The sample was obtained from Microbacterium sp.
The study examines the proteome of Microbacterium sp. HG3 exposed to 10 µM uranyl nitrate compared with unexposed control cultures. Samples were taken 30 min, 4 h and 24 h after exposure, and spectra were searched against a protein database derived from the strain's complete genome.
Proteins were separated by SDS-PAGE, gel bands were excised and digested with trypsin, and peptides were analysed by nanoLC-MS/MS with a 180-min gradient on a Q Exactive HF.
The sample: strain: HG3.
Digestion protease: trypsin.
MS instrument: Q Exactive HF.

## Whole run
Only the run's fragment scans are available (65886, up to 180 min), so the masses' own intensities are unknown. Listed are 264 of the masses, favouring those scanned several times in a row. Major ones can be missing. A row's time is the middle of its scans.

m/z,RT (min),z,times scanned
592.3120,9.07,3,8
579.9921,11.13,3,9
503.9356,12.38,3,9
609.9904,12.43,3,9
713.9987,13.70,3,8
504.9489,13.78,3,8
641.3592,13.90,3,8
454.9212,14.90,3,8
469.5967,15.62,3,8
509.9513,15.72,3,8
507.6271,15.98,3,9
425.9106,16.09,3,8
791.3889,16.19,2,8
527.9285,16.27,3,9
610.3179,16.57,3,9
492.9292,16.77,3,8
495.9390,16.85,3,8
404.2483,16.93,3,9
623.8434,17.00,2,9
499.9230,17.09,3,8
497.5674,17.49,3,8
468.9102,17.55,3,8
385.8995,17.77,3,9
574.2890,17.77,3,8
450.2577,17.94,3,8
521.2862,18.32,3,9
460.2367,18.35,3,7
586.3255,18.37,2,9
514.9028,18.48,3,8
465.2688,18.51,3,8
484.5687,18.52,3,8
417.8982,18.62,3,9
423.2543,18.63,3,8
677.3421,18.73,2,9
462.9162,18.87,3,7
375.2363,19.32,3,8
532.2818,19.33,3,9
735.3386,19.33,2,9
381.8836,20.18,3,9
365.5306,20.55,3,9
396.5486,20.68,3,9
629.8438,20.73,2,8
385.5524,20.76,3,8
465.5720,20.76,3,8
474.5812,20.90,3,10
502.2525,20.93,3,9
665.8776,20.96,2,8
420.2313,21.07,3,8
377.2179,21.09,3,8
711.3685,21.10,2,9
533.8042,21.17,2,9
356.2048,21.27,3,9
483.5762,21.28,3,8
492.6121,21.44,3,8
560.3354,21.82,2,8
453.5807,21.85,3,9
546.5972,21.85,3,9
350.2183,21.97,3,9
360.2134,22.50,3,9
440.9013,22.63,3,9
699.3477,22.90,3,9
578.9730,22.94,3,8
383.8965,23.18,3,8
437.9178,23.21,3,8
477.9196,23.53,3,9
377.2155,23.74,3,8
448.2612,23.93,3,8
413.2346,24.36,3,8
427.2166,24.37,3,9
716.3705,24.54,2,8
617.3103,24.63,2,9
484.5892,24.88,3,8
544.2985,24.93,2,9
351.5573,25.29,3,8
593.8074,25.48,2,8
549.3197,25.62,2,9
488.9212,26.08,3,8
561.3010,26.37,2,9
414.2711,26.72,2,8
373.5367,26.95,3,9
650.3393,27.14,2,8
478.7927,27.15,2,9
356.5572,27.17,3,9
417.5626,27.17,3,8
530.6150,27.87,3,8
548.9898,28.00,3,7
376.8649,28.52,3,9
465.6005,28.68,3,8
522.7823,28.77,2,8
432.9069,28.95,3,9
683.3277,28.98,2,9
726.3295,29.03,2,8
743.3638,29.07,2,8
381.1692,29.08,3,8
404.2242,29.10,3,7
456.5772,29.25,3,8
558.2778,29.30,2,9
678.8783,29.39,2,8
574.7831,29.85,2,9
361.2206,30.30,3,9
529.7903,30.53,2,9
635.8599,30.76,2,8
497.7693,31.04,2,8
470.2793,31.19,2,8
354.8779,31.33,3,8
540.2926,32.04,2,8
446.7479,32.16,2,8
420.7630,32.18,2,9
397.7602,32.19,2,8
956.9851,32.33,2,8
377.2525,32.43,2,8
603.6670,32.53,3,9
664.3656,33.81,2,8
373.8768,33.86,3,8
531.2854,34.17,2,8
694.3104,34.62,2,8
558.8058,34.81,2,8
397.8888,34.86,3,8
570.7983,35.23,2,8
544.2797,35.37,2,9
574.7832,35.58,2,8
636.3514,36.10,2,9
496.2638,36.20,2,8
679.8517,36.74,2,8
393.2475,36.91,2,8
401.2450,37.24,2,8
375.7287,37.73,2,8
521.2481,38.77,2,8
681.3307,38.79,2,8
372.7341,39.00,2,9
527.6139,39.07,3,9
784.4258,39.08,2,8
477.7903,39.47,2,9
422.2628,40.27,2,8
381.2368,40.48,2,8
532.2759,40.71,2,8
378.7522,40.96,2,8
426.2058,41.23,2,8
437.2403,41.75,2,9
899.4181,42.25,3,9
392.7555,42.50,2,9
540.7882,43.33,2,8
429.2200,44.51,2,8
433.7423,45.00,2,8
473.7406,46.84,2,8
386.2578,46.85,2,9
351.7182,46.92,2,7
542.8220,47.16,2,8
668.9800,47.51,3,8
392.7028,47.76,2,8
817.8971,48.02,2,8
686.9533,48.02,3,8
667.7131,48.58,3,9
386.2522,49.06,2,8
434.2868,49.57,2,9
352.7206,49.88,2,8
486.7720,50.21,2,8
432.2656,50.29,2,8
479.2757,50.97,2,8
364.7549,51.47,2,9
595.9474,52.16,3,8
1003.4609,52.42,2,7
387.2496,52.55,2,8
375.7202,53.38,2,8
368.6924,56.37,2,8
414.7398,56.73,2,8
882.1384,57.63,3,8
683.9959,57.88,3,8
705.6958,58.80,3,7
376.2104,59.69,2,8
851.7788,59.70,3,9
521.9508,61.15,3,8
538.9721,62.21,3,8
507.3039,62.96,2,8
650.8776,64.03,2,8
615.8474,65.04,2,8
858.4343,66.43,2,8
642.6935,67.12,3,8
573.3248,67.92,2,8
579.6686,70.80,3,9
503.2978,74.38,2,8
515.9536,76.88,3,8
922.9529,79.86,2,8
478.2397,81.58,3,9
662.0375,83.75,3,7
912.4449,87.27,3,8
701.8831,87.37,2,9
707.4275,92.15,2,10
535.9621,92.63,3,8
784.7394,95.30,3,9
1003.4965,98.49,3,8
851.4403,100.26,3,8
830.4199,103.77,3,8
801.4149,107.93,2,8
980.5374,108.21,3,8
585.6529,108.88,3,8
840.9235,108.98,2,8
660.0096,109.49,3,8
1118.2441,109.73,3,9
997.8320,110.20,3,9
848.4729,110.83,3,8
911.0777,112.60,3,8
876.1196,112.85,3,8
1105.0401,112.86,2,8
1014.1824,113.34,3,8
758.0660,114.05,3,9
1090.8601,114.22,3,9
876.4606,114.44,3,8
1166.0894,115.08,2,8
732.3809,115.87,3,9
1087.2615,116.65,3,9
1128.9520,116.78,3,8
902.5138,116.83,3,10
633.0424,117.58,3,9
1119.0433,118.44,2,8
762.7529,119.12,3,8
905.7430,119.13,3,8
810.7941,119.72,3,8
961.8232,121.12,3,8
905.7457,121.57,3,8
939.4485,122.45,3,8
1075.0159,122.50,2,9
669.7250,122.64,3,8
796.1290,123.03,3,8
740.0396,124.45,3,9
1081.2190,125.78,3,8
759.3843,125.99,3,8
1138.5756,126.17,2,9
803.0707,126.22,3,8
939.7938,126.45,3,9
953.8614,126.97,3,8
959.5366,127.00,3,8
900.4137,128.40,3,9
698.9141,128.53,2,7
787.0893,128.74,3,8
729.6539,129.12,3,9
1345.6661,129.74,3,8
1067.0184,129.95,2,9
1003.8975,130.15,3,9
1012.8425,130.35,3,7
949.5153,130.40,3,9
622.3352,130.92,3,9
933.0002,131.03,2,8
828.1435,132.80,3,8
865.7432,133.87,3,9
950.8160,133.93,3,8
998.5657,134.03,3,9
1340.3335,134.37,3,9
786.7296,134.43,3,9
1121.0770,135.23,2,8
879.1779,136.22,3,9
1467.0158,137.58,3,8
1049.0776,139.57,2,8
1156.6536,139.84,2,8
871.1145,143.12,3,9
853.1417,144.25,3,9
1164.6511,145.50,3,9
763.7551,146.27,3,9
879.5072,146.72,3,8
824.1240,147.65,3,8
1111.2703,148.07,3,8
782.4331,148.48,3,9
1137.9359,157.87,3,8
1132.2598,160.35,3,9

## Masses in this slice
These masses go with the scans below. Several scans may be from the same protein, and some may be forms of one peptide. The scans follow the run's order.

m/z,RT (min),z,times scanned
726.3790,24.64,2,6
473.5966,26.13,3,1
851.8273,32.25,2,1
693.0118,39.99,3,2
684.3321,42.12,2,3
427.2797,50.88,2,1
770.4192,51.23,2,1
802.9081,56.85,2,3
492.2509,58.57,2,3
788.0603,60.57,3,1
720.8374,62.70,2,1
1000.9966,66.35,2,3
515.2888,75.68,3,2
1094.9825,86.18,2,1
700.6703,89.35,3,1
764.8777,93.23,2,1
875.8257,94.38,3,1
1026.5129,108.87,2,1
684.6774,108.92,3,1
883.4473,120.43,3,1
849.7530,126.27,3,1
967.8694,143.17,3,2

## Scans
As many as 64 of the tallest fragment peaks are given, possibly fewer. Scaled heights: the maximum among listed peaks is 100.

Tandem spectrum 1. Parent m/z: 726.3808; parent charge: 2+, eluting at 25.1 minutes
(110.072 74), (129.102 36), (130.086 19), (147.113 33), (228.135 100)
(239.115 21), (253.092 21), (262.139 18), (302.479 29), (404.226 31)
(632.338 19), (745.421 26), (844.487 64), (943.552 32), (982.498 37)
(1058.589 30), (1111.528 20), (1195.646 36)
Fragment annotation: {"404.226": "y_4", "632.338": "y_6 +ID", "745.421": "y_7 +I", "844.487": "y_8 +V", "943.552": "y_9 +V", "1058.589": "y_10 +D", "1195.646": "y_11 +H", "239.115": "b_2-H2O", "253.092": "internal-HD", "110.072": "imm. H"}
Top hit: QQHDVVIIDTAGR
Match probability: 99%
Protein: Signal recognition particle protein (ffh, A0AAD3ZZP9, Microbacterium maritypicum)

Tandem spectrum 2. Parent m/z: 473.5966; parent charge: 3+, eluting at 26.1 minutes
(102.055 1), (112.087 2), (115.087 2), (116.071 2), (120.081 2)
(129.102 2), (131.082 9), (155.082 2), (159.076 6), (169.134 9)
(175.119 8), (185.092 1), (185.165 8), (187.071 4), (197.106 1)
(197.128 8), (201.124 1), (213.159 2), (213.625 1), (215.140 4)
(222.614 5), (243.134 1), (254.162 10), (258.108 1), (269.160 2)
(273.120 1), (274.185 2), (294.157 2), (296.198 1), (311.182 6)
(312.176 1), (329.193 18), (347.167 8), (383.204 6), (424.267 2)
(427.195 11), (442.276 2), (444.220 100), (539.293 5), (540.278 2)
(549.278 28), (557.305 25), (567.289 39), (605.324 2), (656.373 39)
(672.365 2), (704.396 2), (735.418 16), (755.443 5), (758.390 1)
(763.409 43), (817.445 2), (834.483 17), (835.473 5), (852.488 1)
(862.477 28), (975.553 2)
Fragment annotation: {"347.167": "y_3 +GRD", "444.220": "y_4 +P", "222.614": "y_4²⁺", "557.305": "y_5 +L", "656.373": "y_6 +V", "755.443": "y_7 +V", "852.488": "y_8 +P", "254.162": "b_2 +RP", "383.204": "b_3 +E", "567.289": "b_5 +PS", "763.409": "b_7 +PV", "862.477": "b_8 +V", "273.120": "y_2-NH3", "427.195": "y_4-NH3", "539.293": "y_5-H2O", "540.278": "y_5-NH3", "834.483": "y_8-H2O", "835.473": "y_8-NH3", "549.278": "b_5-H2O", "735.418": "a_7", "155.082": "internal-PG", "169.134": "internal-PV-CO", "185.092": "internal-PS", "185.165": "internal-VL-CO", "197.128": "internal-PV", "213.159": "internal-VL", "296.198": "internal-PVV", "311.182": "internal-PGR", "424.267": "internal-LPGR", "102.055": "imm. E", "112.087": "imm. R-NH3"}
Top hit: RPEPSPVVLPGRD
Match probability: 99%

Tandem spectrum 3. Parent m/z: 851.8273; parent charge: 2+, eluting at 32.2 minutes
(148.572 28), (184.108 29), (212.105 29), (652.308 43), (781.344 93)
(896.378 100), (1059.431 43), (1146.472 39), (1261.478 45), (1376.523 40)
Fragment annotation: {"652.308": "y_6", "781.344": "y_7 +E", "896.378": "y_8 +D", "1059.431": "y_9 +Y", "1146.472": "y_10 +S", "1261.478": "y_11 +D", "1376.523": "y_12 +D", "212.105": "b_2 +NP", "184.108": "a_2"}
Top hit: NPDDDSYDEGGFSER
Match probability: 99%
Protein: PAC2 family protein (PWF71_07655, A0AAJ6AQP2, Microbacterium maritypicum)

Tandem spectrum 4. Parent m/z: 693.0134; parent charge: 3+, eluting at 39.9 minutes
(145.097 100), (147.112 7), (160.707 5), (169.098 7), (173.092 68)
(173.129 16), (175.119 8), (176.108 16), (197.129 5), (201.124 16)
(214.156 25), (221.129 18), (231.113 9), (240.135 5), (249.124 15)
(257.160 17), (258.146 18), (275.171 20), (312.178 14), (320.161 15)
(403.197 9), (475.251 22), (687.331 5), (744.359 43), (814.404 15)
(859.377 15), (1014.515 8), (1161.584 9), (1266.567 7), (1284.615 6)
Fragment annotation: {"147.112": "y_1 +K", "275.171": "y_2 +Q", "475.251": "y_4 +AE", "687.331": "y_6 +PD", "744.359": "y_7 +G", "859.377": "y_8 +D", "173.092": "b_2 +TA", "320.161": "b_3 +F", "257.160": "y_2-H2O", "258.146": "y_2-NH3", "403.197": "b_4-H2O", "145.097": "a_2", "173.129": "internal-TV-CO", "201.124": "internal-TV", "221.129": "internal-FT-CO", "231.113": "internal-FT-H2O", "249.124": "internal-FT"}
Top hit: TAFTVTGDRVAVDGPDAEQK
Match probability: 90%
Protein: EfeM/EfeO family lipoprotein (NMQ05_10435, A0ACD4B1M9, Microbacterium maritypicum)

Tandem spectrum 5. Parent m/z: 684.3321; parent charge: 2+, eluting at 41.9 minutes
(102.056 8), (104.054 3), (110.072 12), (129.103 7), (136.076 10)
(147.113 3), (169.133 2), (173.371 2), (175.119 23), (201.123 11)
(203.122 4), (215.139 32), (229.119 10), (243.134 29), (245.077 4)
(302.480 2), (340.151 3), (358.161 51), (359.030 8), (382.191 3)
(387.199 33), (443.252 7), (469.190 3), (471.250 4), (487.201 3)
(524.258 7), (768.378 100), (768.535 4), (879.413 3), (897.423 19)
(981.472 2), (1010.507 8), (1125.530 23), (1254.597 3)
Fragment annotation: {"175.119": "y_1 +R", "387.199": "y_3 +PD", "524.258": "y_4 +H", "768.378": "y_6 +PF", "897.423": "y_7 +E", "1010.507": "y_8 +L", "1125.530": "y_9 +D", "243.134": "b_2 +LE", "358.161": "b_3 +D", "471.250": "b_4 +L", "981.472": "b_8", "879.413": "y_7-H2O", "340.151": "b_3-H2O", "215.139": "a_2", "443.252": "a_4", "201.123": "internal-DL-CO", "229.119": "internal-DL", "245.077": "internal-ED", "382.191": "internal-PFH", "487.201": "internal-EDLE", "102.056": "imm. E", "110.072": "imm. H"}
Top hit: LEDLEPFHPDR
Match probability: 99%
Protein: Signal recognition particle protein (ffh, A0AAD3ZZP9, Microbacterium maritypicum)

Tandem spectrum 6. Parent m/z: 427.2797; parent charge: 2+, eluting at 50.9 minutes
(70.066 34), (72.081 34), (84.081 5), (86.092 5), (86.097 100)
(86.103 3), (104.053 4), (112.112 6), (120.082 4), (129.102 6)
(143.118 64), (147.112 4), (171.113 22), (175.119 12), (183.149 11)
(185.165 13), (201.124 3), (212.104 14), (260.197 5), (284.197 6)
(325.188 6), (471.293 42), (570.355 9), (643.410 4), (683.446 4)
Fragment annotation: {"147.112": "y_1 +K", "260.197": "y_2 +I", "471.293": "y_4 +PN", "683.446": "y_6 +LV", "171.113": "b_2 +GL", "284.197": "b_3 +L", "129.102": "y_1-H2O", "143.118": "a_2", "212.104": "internal-PN", "325.188": "internal-PNI", "70.066": "imm. P", "72.081": "imm. V", "84.081": "imm. K-NH3", "86.097": "imm. L/I"}
Top hit: GLLVPNIK
Match probability: 99%
Protein: Dihydrolipoamide acetyltransferase component of pyruvate dehydrogenase complex (MLI01_03260, A0A4Y4B106, Microbacterium maritypicum)

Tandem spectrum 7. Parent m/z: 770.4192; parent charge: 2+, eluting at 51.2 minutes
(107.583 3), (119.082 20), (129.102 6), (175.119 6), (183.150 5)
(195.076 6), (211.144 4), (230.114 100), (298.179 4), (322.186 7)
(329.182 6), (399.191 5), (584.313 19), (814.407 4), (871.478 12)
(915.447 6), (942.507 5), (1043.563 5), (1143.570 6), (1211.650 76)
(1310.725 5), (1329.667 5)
Fragment annotation: {"175.119": "y_1 +R", "322.186": "y_2 +F", "871.478": "y_7", "942.507": "y_8 +A", "1043.563": "y_9 +T", "1211.650": "y_11 +PA", "1310.725": "y_12 +V", "230.114": "b_2 +TQ", "329.182": "b_3 +V"}
Top hit: TQVPATAGHLLEFR
Match probability: 99%
Protein: PAC2 family protein (PWF71_07655, A0AAJ6AQP2, Microbacterium maritypicum)
Another precursor seems to contribute: LPSVDLTTEPAPGSR (2+, m/z 770.40): b_2 211.144, y_6 584.313, y_8 814.407, y_9 915.447, y_11 1143.570, y_13 1329.667

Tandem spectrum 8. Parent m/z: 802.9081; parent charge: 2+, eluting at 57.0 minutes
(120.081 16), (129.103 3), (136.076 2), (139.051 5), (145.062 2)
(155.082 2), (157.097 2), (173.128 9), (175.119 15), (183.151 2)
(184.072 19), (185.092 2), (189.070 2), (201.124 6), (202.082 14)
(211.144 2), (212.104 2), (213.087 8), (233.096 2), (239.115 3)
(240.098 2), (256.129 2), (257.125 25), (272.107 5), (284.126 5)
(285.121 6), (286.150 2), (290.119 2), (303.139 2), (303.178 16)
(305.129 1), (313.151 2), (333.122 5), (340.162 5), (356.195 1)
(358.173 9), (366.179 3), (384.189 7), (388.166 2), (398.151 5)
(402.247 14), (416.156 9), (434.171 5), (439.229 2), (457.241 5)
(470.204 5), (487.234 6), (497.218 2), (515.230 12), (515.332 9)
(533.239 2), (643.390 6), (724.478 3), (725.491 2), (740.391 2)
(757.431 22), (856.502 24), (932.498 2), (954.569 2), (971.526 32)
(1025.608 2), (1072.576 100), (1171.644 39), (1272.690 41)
Fragment annotation: {"175.119": "y_1 +R", "303.178": "y_2 +Q", "402.247": "y_3 +V", "515.332": "y_4 +L", "643.390": "y_5 +Q", "757.431": "y_6 +N", "856.502": "y_7 +V", "971.526": "y_8 +D", "1072.576": "y_9 +T", "1171.644": "y_10 +V", "1272.690": "y_11 +T", "145.062": "b_2 +GS", "202.082": "b_3 +G", "333.122": "b_4 +M", "434.171": "b_5 +T", "533.239": "b_6 +V", "286.150": "y_2-NH3", "184.072": "b_3-H2O", "416.156": "b_5-H2O", "515.230": "b_6-H2O", "305.129": "a_4", "173.128": "internal-TV-CO", "189.070": "internal-GM", "201.124": "internal-TV", "233.096": "internal-MT", "272.107": "internal-GMT-H2O", "290.119": "internal-GMT", "356.195": "internal-NQL"}
Top hit: GSGMTVTDVNQLVQR
Match probability: 99%
Protein: Signal recognition particle protein (ffh, A0AAD3ZZP9, Microbacterium maritypicum)

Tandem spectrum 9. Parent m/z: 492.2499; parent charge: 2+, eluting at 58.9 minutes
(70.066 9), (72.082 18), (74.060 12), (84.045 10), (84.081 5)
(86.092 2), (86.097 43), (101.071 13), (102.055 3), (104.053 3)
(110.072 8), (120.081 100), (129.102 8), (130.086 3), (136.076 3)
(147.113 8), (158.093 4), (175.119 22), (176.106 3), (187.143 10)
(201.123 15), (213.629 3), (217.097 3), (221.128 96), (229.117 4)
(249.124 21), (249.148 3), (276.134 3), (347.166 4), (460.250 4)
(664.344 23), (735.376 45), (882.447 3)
Fragment annotation: {"175.119": "y_1 +R", "347.166": "y_3 +GD", "460.250": "y_4 +L", "664.344": "y_6 +GF", "735.376": "y_7 +A", "882.447": "y_8 +F", "249.124": "b_2 +TF", "158.093": "y_1-NH3", "74.060": "a_1", "221.128": "a_2", "276.134": "internal-FAG", "86.097": "imm. L/I", "120.081": "imm. F"}
Top hit: TFAGFLGDR
Match probability: 99%

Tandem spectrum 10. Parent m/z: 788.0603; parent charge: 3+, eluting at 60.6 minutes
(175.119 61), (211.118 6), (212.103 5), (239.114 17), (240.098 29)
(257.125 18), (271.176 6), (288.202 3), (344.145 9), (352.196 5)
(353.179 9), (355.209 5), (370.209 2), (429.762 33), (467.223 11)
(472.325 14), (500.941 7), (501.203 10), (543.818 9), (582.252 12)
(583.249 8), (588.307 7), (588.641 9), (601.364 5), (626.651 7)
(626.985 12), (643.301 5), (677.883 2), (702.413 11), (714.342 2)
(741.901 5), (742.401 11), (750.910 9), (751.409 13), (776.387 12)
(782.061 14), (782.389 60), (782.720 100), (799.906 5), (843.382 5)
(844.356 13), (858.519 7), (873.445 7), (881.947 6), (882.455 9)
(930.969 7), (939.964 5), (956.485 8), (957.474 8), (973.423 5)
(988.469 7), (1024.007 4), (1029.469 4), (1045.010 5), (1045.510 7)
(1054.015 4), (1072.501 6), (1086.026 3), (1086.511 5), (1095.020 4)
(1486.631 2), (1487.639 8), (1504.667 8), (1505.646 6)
Fragment annotation: {"175.119": "y_1 +R", "288.202": "y_2 +I", "472.325": "y_4 +AI", "601.364": "y_5 +E", "702.413": "y_6 +T", "858.519": "y_7 +R", "429.762": "y_7²⁺", "543.818": "y_9²⁺ +ID", "750.910": "y_12²⁺ +ERE", "257.125": "b_2 +QQ", "370.209": "b_3 +L", "1504.667": "b_12", "271.176": "y_2-NH3", "677.883": "y_11-NH3²⁺", "741.901": "y_12-H2O²⁺", "742.401": "y_12-NH3²⁺", "799.906": "y_13-NH3²⁺", "873.445": "y_14-NH3²⁺", "988.469": "y_16-NH3²⁺", "1045.010": "y_17-NH3²⁺", "239.114": "b_2-H2O", "240.098": "b_2-NH3", "352.196": "b_3-H2O", "353.179": "b_3-NH3", "467.223": "b_4-H2O", "582.252": "b_5-H2O", "844.356": "b_7-H2O", "1487.639": "b_12-NH3", "1029.469": "b_17-NH3²⁺", "1086.026": "b_18-NH3²⁺", "782.061": "precursor-H2O³⁺", "782.389": "precursor-NH3³⁺", "344.145": "internal-LDD", "751.409": "y_12²⁺ 13C", "782.720": "precursor-NH3³⁺ 13C", "1045.510": "y_17-NH3²⁺ 13C"}
Top hit: QQLDDFDEREIDRTEAIIR
Match probability: 99%
Protein: a variant or close relative of Signal recognition particle protein (ffh, A0AAD3ZZP9, Microbacterium maritypicum)

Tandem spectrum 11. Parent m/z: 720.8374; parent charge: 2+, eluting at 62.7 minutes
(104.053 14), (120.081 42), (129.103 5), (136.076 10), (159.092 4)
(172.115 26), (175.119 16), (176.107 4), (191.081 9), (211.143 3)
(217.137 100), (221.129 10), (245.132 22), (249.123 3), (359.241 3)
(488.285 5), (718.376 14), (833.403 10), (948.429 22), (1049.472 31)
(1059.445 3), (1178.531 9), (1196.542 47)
Fragment annotation: {"175.119": "y_1 +R", "359.241": "y_3 +AL", "488.285": "y_4 +E", "718.376": "y_6 +TE", "833.403": "y_7 +D", "948.429": "y_8 +D", "1049.472": "y_9 +T", "1196.542": "y_10 +F", "245.132": "b_2 +MI", "1178.531": "y_10-H2O", "217.137": "a_2", "221.129": "internal-FT-CO", "249.123": "internal-FT", "104.053": "imm. M", "120.081": "imm. F"}
Top hit: MIFTDDTEEALR
Match probability: 99%
Protein: CGNR zinc finger domain-containing protein (PWF71_15160, A0AAJ5VAD8, Microbacterium maritypicum)

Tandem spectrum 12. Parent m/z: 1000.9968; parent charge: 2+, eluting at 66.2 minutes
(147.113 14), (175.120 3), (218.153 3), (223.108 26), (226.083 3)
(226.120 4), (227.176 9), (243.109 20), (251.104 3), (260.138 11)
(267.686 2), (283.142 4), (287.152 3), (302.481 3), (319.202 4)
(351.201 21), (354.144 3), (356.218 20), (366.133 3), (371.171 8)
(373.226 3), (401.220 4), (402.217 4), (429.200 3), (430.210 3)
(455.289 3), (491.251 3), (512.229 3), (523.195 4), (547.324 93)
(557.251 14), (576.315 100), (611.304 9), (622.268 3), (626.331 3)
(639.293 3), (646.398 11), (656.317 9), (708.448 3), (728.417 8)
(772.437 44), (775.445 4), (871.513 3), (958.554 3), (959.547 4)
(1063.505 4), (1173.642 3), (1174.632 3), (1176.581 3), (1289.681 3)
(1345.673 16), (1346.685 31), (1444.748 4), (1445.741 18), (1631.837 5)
Fragment annotation: {"147.113": "y_1 +K", "351.201": "y_3 +GF", "576.315": "y_5 +PQ", "772.437": "y_7 +PV", "871.513": "y_8 +V", "958.554": "y_9 +S", "1173.642": "y_11 +SQ", "1345.673": "y_13 +GD", "1444.748": "y_14 +V", "243.109": "b_3 +GAN", "371.171": "b_4 +Q", "557.251": "b_5 +W", "656.317": "b_6 +V", "226.083": "b_3-NH3", "354.144": "b_4-NH3", "639.293": "b_6-NH3", "226.120": "internal-PQ", "283.142": "internal-PQG", "430.210": "internal-PQGF", "626.331": "internal-PVPQGF"}
Top hit: GANQWVGDSQSVPVPQGFK
Match probability: 99%

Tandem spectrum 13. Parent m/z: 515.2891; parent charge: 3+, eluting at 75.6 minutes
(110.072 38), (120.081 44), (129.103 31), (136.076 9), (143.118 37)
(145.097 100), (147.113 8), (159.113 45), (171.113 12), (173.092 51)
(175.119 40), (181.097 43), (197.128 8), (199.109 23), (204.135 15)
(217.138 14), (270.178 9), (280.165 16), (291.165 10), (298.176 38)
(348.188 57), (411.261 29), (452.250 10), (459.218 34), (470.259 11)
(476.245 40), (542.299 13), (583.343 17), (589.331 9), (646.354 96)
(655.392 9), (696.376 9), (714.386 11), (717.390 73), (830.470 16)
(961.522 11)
Fragment annotation: {"147.113": "y_1 +K", "204.135": "y_2 +G", "291.165": "y_3 +S", "348.188": "y_4 +G", "476.245": "y_5 +Q", "589.331": "y_6 +L", "646.354": "y_7 +G", "717.390": "y_8 +A", "830.470": "y_9 +L", "961.522": "y_10 +M", "173.092": "b_2 +TA", "470.259": "b_5 +PTV", "583.343": "b_6 +I", "714.386": "b_7 +M", "129.103": "y_1-H2O", "459.218": "y_5-NH3", "452.250": "b_5-H2O", "696.376": "b_7-H2O", "145.097": "a_2", "143.118": "internal-GL-CO", "171.113": "internal-GL", "181.097": "internal-PT-H2O", "199.109": "internal-PT", "280.165": "internal-PTV-H2O", "298.176": "internal-PTV", "411.261": "internal-PTVI", "542.299": "internal-PTVIM"}
Top hit: TAPTVIMLAGLQGSGK
Match probability: 99%
Protein: Signal recognition particle protein (ffh, A0AAD3ZZP9, Microbacterium maritypicum)

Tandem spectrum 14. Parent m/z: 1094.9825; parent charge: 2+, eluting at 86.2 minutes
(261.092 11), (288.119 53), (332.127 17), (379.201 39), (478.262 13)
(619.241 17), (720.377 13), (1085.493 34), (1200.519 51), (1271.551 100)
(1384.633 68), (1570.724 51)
Fragment annotation: {"379.201": "y_3 +TMK", "478.262": "y_4 +V", "720.377": "y_6 +NQ", "1085.493": "y_9 +SDY", "1200.519": "y_10 +D", "1271.551": "y_11 +A", "1384.633": "y_12 +L", "1570.724": "y_13 +W", "288.119": "b_3 +TAD", "619.241": "b_6 +MEA", "261.092": "internal-ME", "332.127": "internal-MEA"}
Top hit: TADMEAWLADSDYNQVTMK
Match probability: 99%

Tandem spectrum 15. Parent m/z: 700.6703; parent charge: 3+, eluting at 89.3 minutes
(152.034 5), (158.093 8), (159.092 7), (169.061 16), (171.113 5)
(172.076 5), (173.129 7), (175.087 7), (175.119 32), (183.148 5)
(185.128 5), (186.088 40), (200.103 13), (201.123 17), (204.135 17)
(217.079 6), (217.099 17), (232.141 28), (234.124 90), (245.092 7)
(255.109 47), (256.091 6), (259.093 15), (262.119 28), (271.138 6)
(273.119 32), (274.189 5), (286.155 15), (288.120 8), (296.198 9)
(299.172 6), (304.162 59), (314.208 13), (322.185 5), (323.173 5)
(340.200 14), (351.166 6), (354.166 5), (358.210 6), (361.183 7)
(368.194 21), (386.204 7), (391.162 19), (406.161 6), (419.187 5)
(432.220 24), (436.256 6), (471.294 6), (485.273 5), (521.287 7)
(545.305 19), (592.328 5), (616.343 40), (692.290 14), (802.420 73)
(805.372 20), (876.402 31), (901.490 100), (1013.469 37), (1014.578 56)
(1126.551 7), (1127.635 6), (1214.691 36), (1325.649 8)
Fragment annotation: {"175.119": "y_1 +R", "304.162": "y_2 +E", "419.187": "y_3 +D", "692.290": "y_6 +SAD", "805.372": "y_7 +L", "876.402": "y_8 +A", "1013.469": "y_9 +H", "1126.551": "y_10 +L", "1325.649": "y_13 +GAA", "262.119": "b_2 +NF", "391.162": "b_3 +E", "158.093": "y_1-NH3", "286.155": "y_2-H2O", "245.092": "b_2-NH3", "234.124": "a_2", "200.103": "internal-AAG", "406.161": "internal-FEE"}
Top hit: NFEELAAGAALHALSADDER
Match probability: 99%

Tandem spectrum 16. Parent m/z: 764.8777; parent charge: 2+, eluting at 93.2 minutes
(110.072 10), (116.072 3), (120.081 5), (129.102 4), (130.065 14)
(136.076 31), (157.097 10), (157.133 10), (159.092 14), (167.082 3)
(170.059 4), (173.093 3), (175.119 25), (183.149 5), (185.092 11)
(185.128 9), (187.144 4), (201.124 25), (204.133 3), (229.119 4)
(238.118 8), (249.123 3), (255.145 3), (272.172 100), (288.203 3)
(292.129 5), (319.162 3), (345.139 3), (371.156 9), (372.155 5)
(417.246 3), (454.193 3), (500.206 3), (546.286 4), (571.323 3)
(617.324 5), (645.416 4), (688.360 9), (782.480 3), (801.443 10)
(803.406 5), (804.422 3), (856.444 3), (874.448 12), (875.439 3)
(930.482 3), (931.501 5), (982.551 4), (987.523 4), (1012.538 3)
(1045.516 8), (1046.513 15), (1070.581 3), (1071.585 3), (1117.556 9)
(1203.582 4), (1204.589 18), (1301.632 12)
Fragment annotation: {"175.119": "y_1 +R", "417.246": "y_3 +LE", "546.286": "y_4 +E", "617.324": "y_5 +A", "688.360": "y_6 +A", "801.443": "y_7 +L", "930.482": "y_8 +E", "1045.516": "y_9 +D", "1203.582": "y_11 +SA", "229.119": "b_2 +DL", "201.124": "a_2", "371.156": "internal-PSAD"}
Top hit: DLPSADELAAELER
Match probability: 99%
Protein: PAC2 family protein (PWF71_07655, A0AAJ6AQP2, Microbacterium maritypicum)

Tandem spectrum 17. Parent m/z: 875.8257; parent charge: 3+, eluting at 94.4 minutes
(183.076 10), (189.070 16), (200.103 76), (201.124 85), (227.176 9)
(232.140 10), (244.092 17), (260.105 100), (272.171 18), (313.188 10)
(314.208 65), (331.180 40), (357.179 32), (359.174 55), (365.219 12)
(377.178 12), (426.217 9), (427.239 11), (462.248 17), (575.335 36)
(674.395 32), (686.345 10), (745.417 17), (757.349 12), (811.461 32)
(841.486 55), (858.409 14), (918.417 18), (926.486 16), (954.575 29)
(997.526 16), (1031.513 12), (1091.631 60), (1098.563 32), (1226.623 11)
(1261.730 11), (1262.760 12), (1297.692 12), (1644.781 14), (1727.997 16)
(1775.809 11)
Fragment annotation: {"272.171": "y_2 +PR", "841.486": "y_9", "954.575": "y_10 +L", "1091.631": "y_11 +H", "1261.730": "y_13 +AV", "189.070": "b_2 +MG", "260.105": "b_3 +A", "359.174": "b_4 +V", "331.180": "a_4", "200.103": "internal-AGA", "313.188": "internal-QLA", "357.179": "internal-IDQ", "365.219": "internal-PGPL"}
Top hit: MGAVIDQLAPGPLTAVHLGAGALTVPR
Match probability: 90%
Another precursor seems to contribute: TVLLSSHLMSEMAQTADHVIVMGR (3+, m/z 876.11): b_2 201.124, y_2 232.140, b_3 314.208, y_4 462.248, y_5 575.335, y_6 674.395, y_7 811.461, y_8 926.486, y_9 997.526, y_10 1098.563, y_11 1226.623, y_15 1644.781, y_16 1775.809

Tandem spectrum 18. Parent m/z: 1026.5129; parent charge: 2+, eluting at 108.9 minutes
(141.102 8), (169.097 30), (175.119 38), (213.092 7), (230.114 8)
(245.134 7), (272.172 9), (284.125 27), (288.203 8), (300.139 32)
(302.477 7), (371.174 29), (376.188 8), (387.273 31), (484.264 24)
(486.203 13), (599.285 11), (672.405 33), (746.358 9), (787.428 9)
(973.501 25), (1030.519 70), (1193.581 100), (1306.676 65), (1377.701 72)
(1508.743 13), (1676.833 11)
Fragment annotation: {"175.119": "y_1 +R", "387.273": "y_3 +IV", "672.405": "y_6 +GLD", "787.428": "y_7 +D", "973.501": "y_9 +GE", "1030.519": "y_10 +G", "1193.581": "y_11 +Y", "1306.676": "y_12 +L", "1377.701": "y_13 +A", "1508.743": "y_14 +M", "1676.833": "y_16 +PA", "376.188": "b_3 +LFD", "746.358": "b_7", "141.102": "internal-PA-CO", "169.097": "internal-PA", "284.125": "internal-DPA", "300.139": "internal-PAM", "371.174": "internal-PAMA"}
Top hit: LFDPAMALYGGEDGLDIVR
Match probability: 99%
Protein: Release factor glutamine methyltransferase (prmC, A0AAJ5SLZ5, Microbacterium maritypicum)

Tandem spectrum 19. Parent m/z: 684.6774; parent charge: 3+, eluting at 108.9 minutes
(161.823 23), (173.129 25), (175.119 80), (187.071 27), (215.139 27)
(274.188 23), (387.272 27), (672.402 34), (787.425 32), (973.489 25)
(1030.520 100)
The same neutral mass as scan 18, at another charge and at about the same time. Recurring here: that scan's y_1, y_3, y_6, y_7, y_9 and y_10.
Fragment annotation: {"175.119": "y_1 +R", "274.188": "y_2 +V", "387.272": "y_3 +I", "672.402": "y_6 +GLD", "787.425": "y_7 +D", "973.489": "y_9 +GE", "1030.520": "y_10 +G", "187.071": "internal-GE"}
Top hit: LFDPAMALYGGEDGLDIVR
Match probability: 90%
Protein: Release factor glutamine methyltransferase (prmC, A0AAJ5SLZ5, Microbacterium maritypicum)

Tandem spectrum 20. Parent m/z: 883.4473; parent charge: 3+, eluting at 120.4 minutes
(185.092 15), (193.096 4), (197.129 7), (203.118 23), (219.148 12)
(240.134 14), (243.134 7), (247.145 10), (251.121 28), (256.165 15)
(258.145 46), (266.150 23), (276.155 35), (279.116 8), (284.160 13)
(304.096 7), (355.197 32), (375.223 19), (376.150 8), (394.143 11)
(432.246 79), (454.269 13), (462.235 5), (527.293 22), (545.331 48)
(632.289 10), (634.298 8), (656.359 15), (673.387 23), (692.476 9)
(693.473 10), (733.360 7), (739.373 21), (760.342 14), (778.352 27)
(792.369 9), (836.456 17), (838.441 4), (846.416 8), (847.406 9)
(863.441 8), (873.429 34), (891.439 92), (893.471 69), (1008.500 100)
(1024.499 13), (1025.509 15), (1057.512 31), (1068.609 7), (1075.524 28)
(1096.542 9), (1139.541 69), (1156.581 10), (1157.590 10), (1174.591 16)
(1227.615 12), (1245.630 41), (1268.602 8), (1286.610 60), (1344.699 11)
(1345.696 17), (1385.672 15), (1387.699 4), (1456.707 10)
Fragment annotation: -
Top hit: no peptide assigned

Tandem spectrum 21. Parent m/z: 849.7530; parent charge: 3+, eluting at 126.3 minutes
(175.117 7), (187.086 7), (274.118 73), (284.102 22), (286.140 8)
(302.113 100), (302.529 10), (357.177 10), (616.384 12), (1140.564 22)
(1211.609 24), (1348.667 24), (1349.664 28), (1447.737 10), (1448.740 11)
Fragment annotation: {"175.117": "y_1 +R", "616.384": "y_5", "1140.564": "y_9", "1211.609": "y_10 +A", "1348.667": "y_11 +H", "1447.737": "y_12 +V", "302.113": "b_2 +DW", "284.102": "b_2-H2O", "274.118": "a_2", "286.140": "internal-GVE", "357.177": "internal-EAGV", "1349.664": "y_11 13C", "1448.740": "y_12 13C"}
Top hit: DWLTEAGVEVVHADFFDTLQVR
Match probability: 90%

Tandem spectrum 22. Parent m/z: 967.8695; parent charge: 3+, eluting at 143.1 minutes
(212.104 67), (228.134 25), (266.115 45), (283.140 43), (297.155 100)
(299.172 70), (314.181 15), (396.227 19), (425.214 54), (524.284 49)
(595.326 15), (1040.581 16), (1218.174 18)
Fragment annotation: {"1040.581": "y_18²⁺", "1218.174": "y_21²⁺ +QQV", "299.172": "b_3 +ALN", "396.227": "b_4 +P", "595.326": "b_6 +AQ", "228.134": "internal-LGG", "283.140": "internal-NPA", "297.155": "internal-PAQ", "425.214": "internal-PAQQ", "524.284": "internal-PAQQV"}
Top hit: ALNPAQQVVQIVNEELVQILGGEQRR
Match probability: 60%
Protein: Signal recognition particle protein (ffh, A0AAD3ZZP9, Microbacterium maritypicum), if the peptide is right

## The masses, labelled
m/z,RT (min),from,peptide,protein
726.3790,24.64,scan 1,QQHDVVIIDTAGR,ffh
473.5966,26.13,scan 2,RPEPSPVVLPGRD,-
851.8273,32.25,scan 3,NPDDDSYDEGGFSER,PAC2 family protein (A0AAJ6AQP2)
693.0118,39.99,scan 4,TAFTVTGDRVAVDGPDAEQK,EfeM/EfeO family lipoprotein (A0ACD4B1M9)
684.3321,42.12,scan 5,LEDLEPFHPDR,ffh
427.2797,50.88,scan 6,GLLVPNIK,Dihydrolipoamide acetyltransferase component of pyruvate dehydrogenase complex (A0A4Y4B106)
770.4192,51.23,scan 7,TQVPATAGHLLEFR,PAC2 family protein (A0AAJ6AQP2)
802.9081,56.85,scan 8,GSGMTVTDVNQLVQR,ffh
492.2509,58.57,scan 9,TFAGFLGDR,-
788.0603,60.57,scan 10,QQLDDFDEREIDRTEAIIR,a variant or close relative of ffh
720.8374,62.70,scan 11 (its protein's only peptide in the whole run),MIFTDDTEEALR,CGNR zinc finger domain-containing protein (A0AAJ5VAD8) (rests on one peptide)
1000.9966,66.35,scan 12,GANQWVGDSQSVPVPQGFK,-
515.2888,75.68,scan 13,TAPTVIMLAGLQGSGK,ffh
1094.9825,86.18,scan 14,TADMEAWLADSDYNQVTMK,-
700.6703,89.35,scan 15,NFEELAAGAALHALSADDER,-
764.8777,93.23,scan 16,DLPSADELAAELER,PAC2 family protein (A0AAJ6AQP2)
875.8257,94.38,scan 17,MGAVIDQLAPGPLTAVHLGAGALTVPR,-
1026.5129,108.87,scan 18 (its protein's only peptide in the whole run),LFDPAMALYGGEDGLDIVR,prmC (rests on one peptide)
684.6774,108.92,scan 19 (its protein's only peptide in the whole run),LFDPAMALYGGEDGLDIVR,prmC (rests on one peptide)
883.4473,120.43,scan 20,unlabelled,-
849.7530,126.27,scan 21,DWLTEAGVEVVHADFFDTLQVR,-
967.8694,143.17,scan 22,ALNPAQQVVQIVNEELVQILGGEQRR (uncertain),"ffh, if the peptide is right"

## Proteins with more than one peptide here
- Scans 1, 5, 8, 10 and 13: 5 peptides of Signal recognition particle protein (ffh, A0AAD3ZZP9, Microbacterium maritypicum) or of its close relatives. Scan 22 may belong here too.
- Scans 3, 7 and 16: 3 peptides of PAC2 family protein (PWF71_07655, A0AAJ6AQP2, Microbacterium maritypicum). These scans cover residues 168-181 and 269-297 of its 313 residues.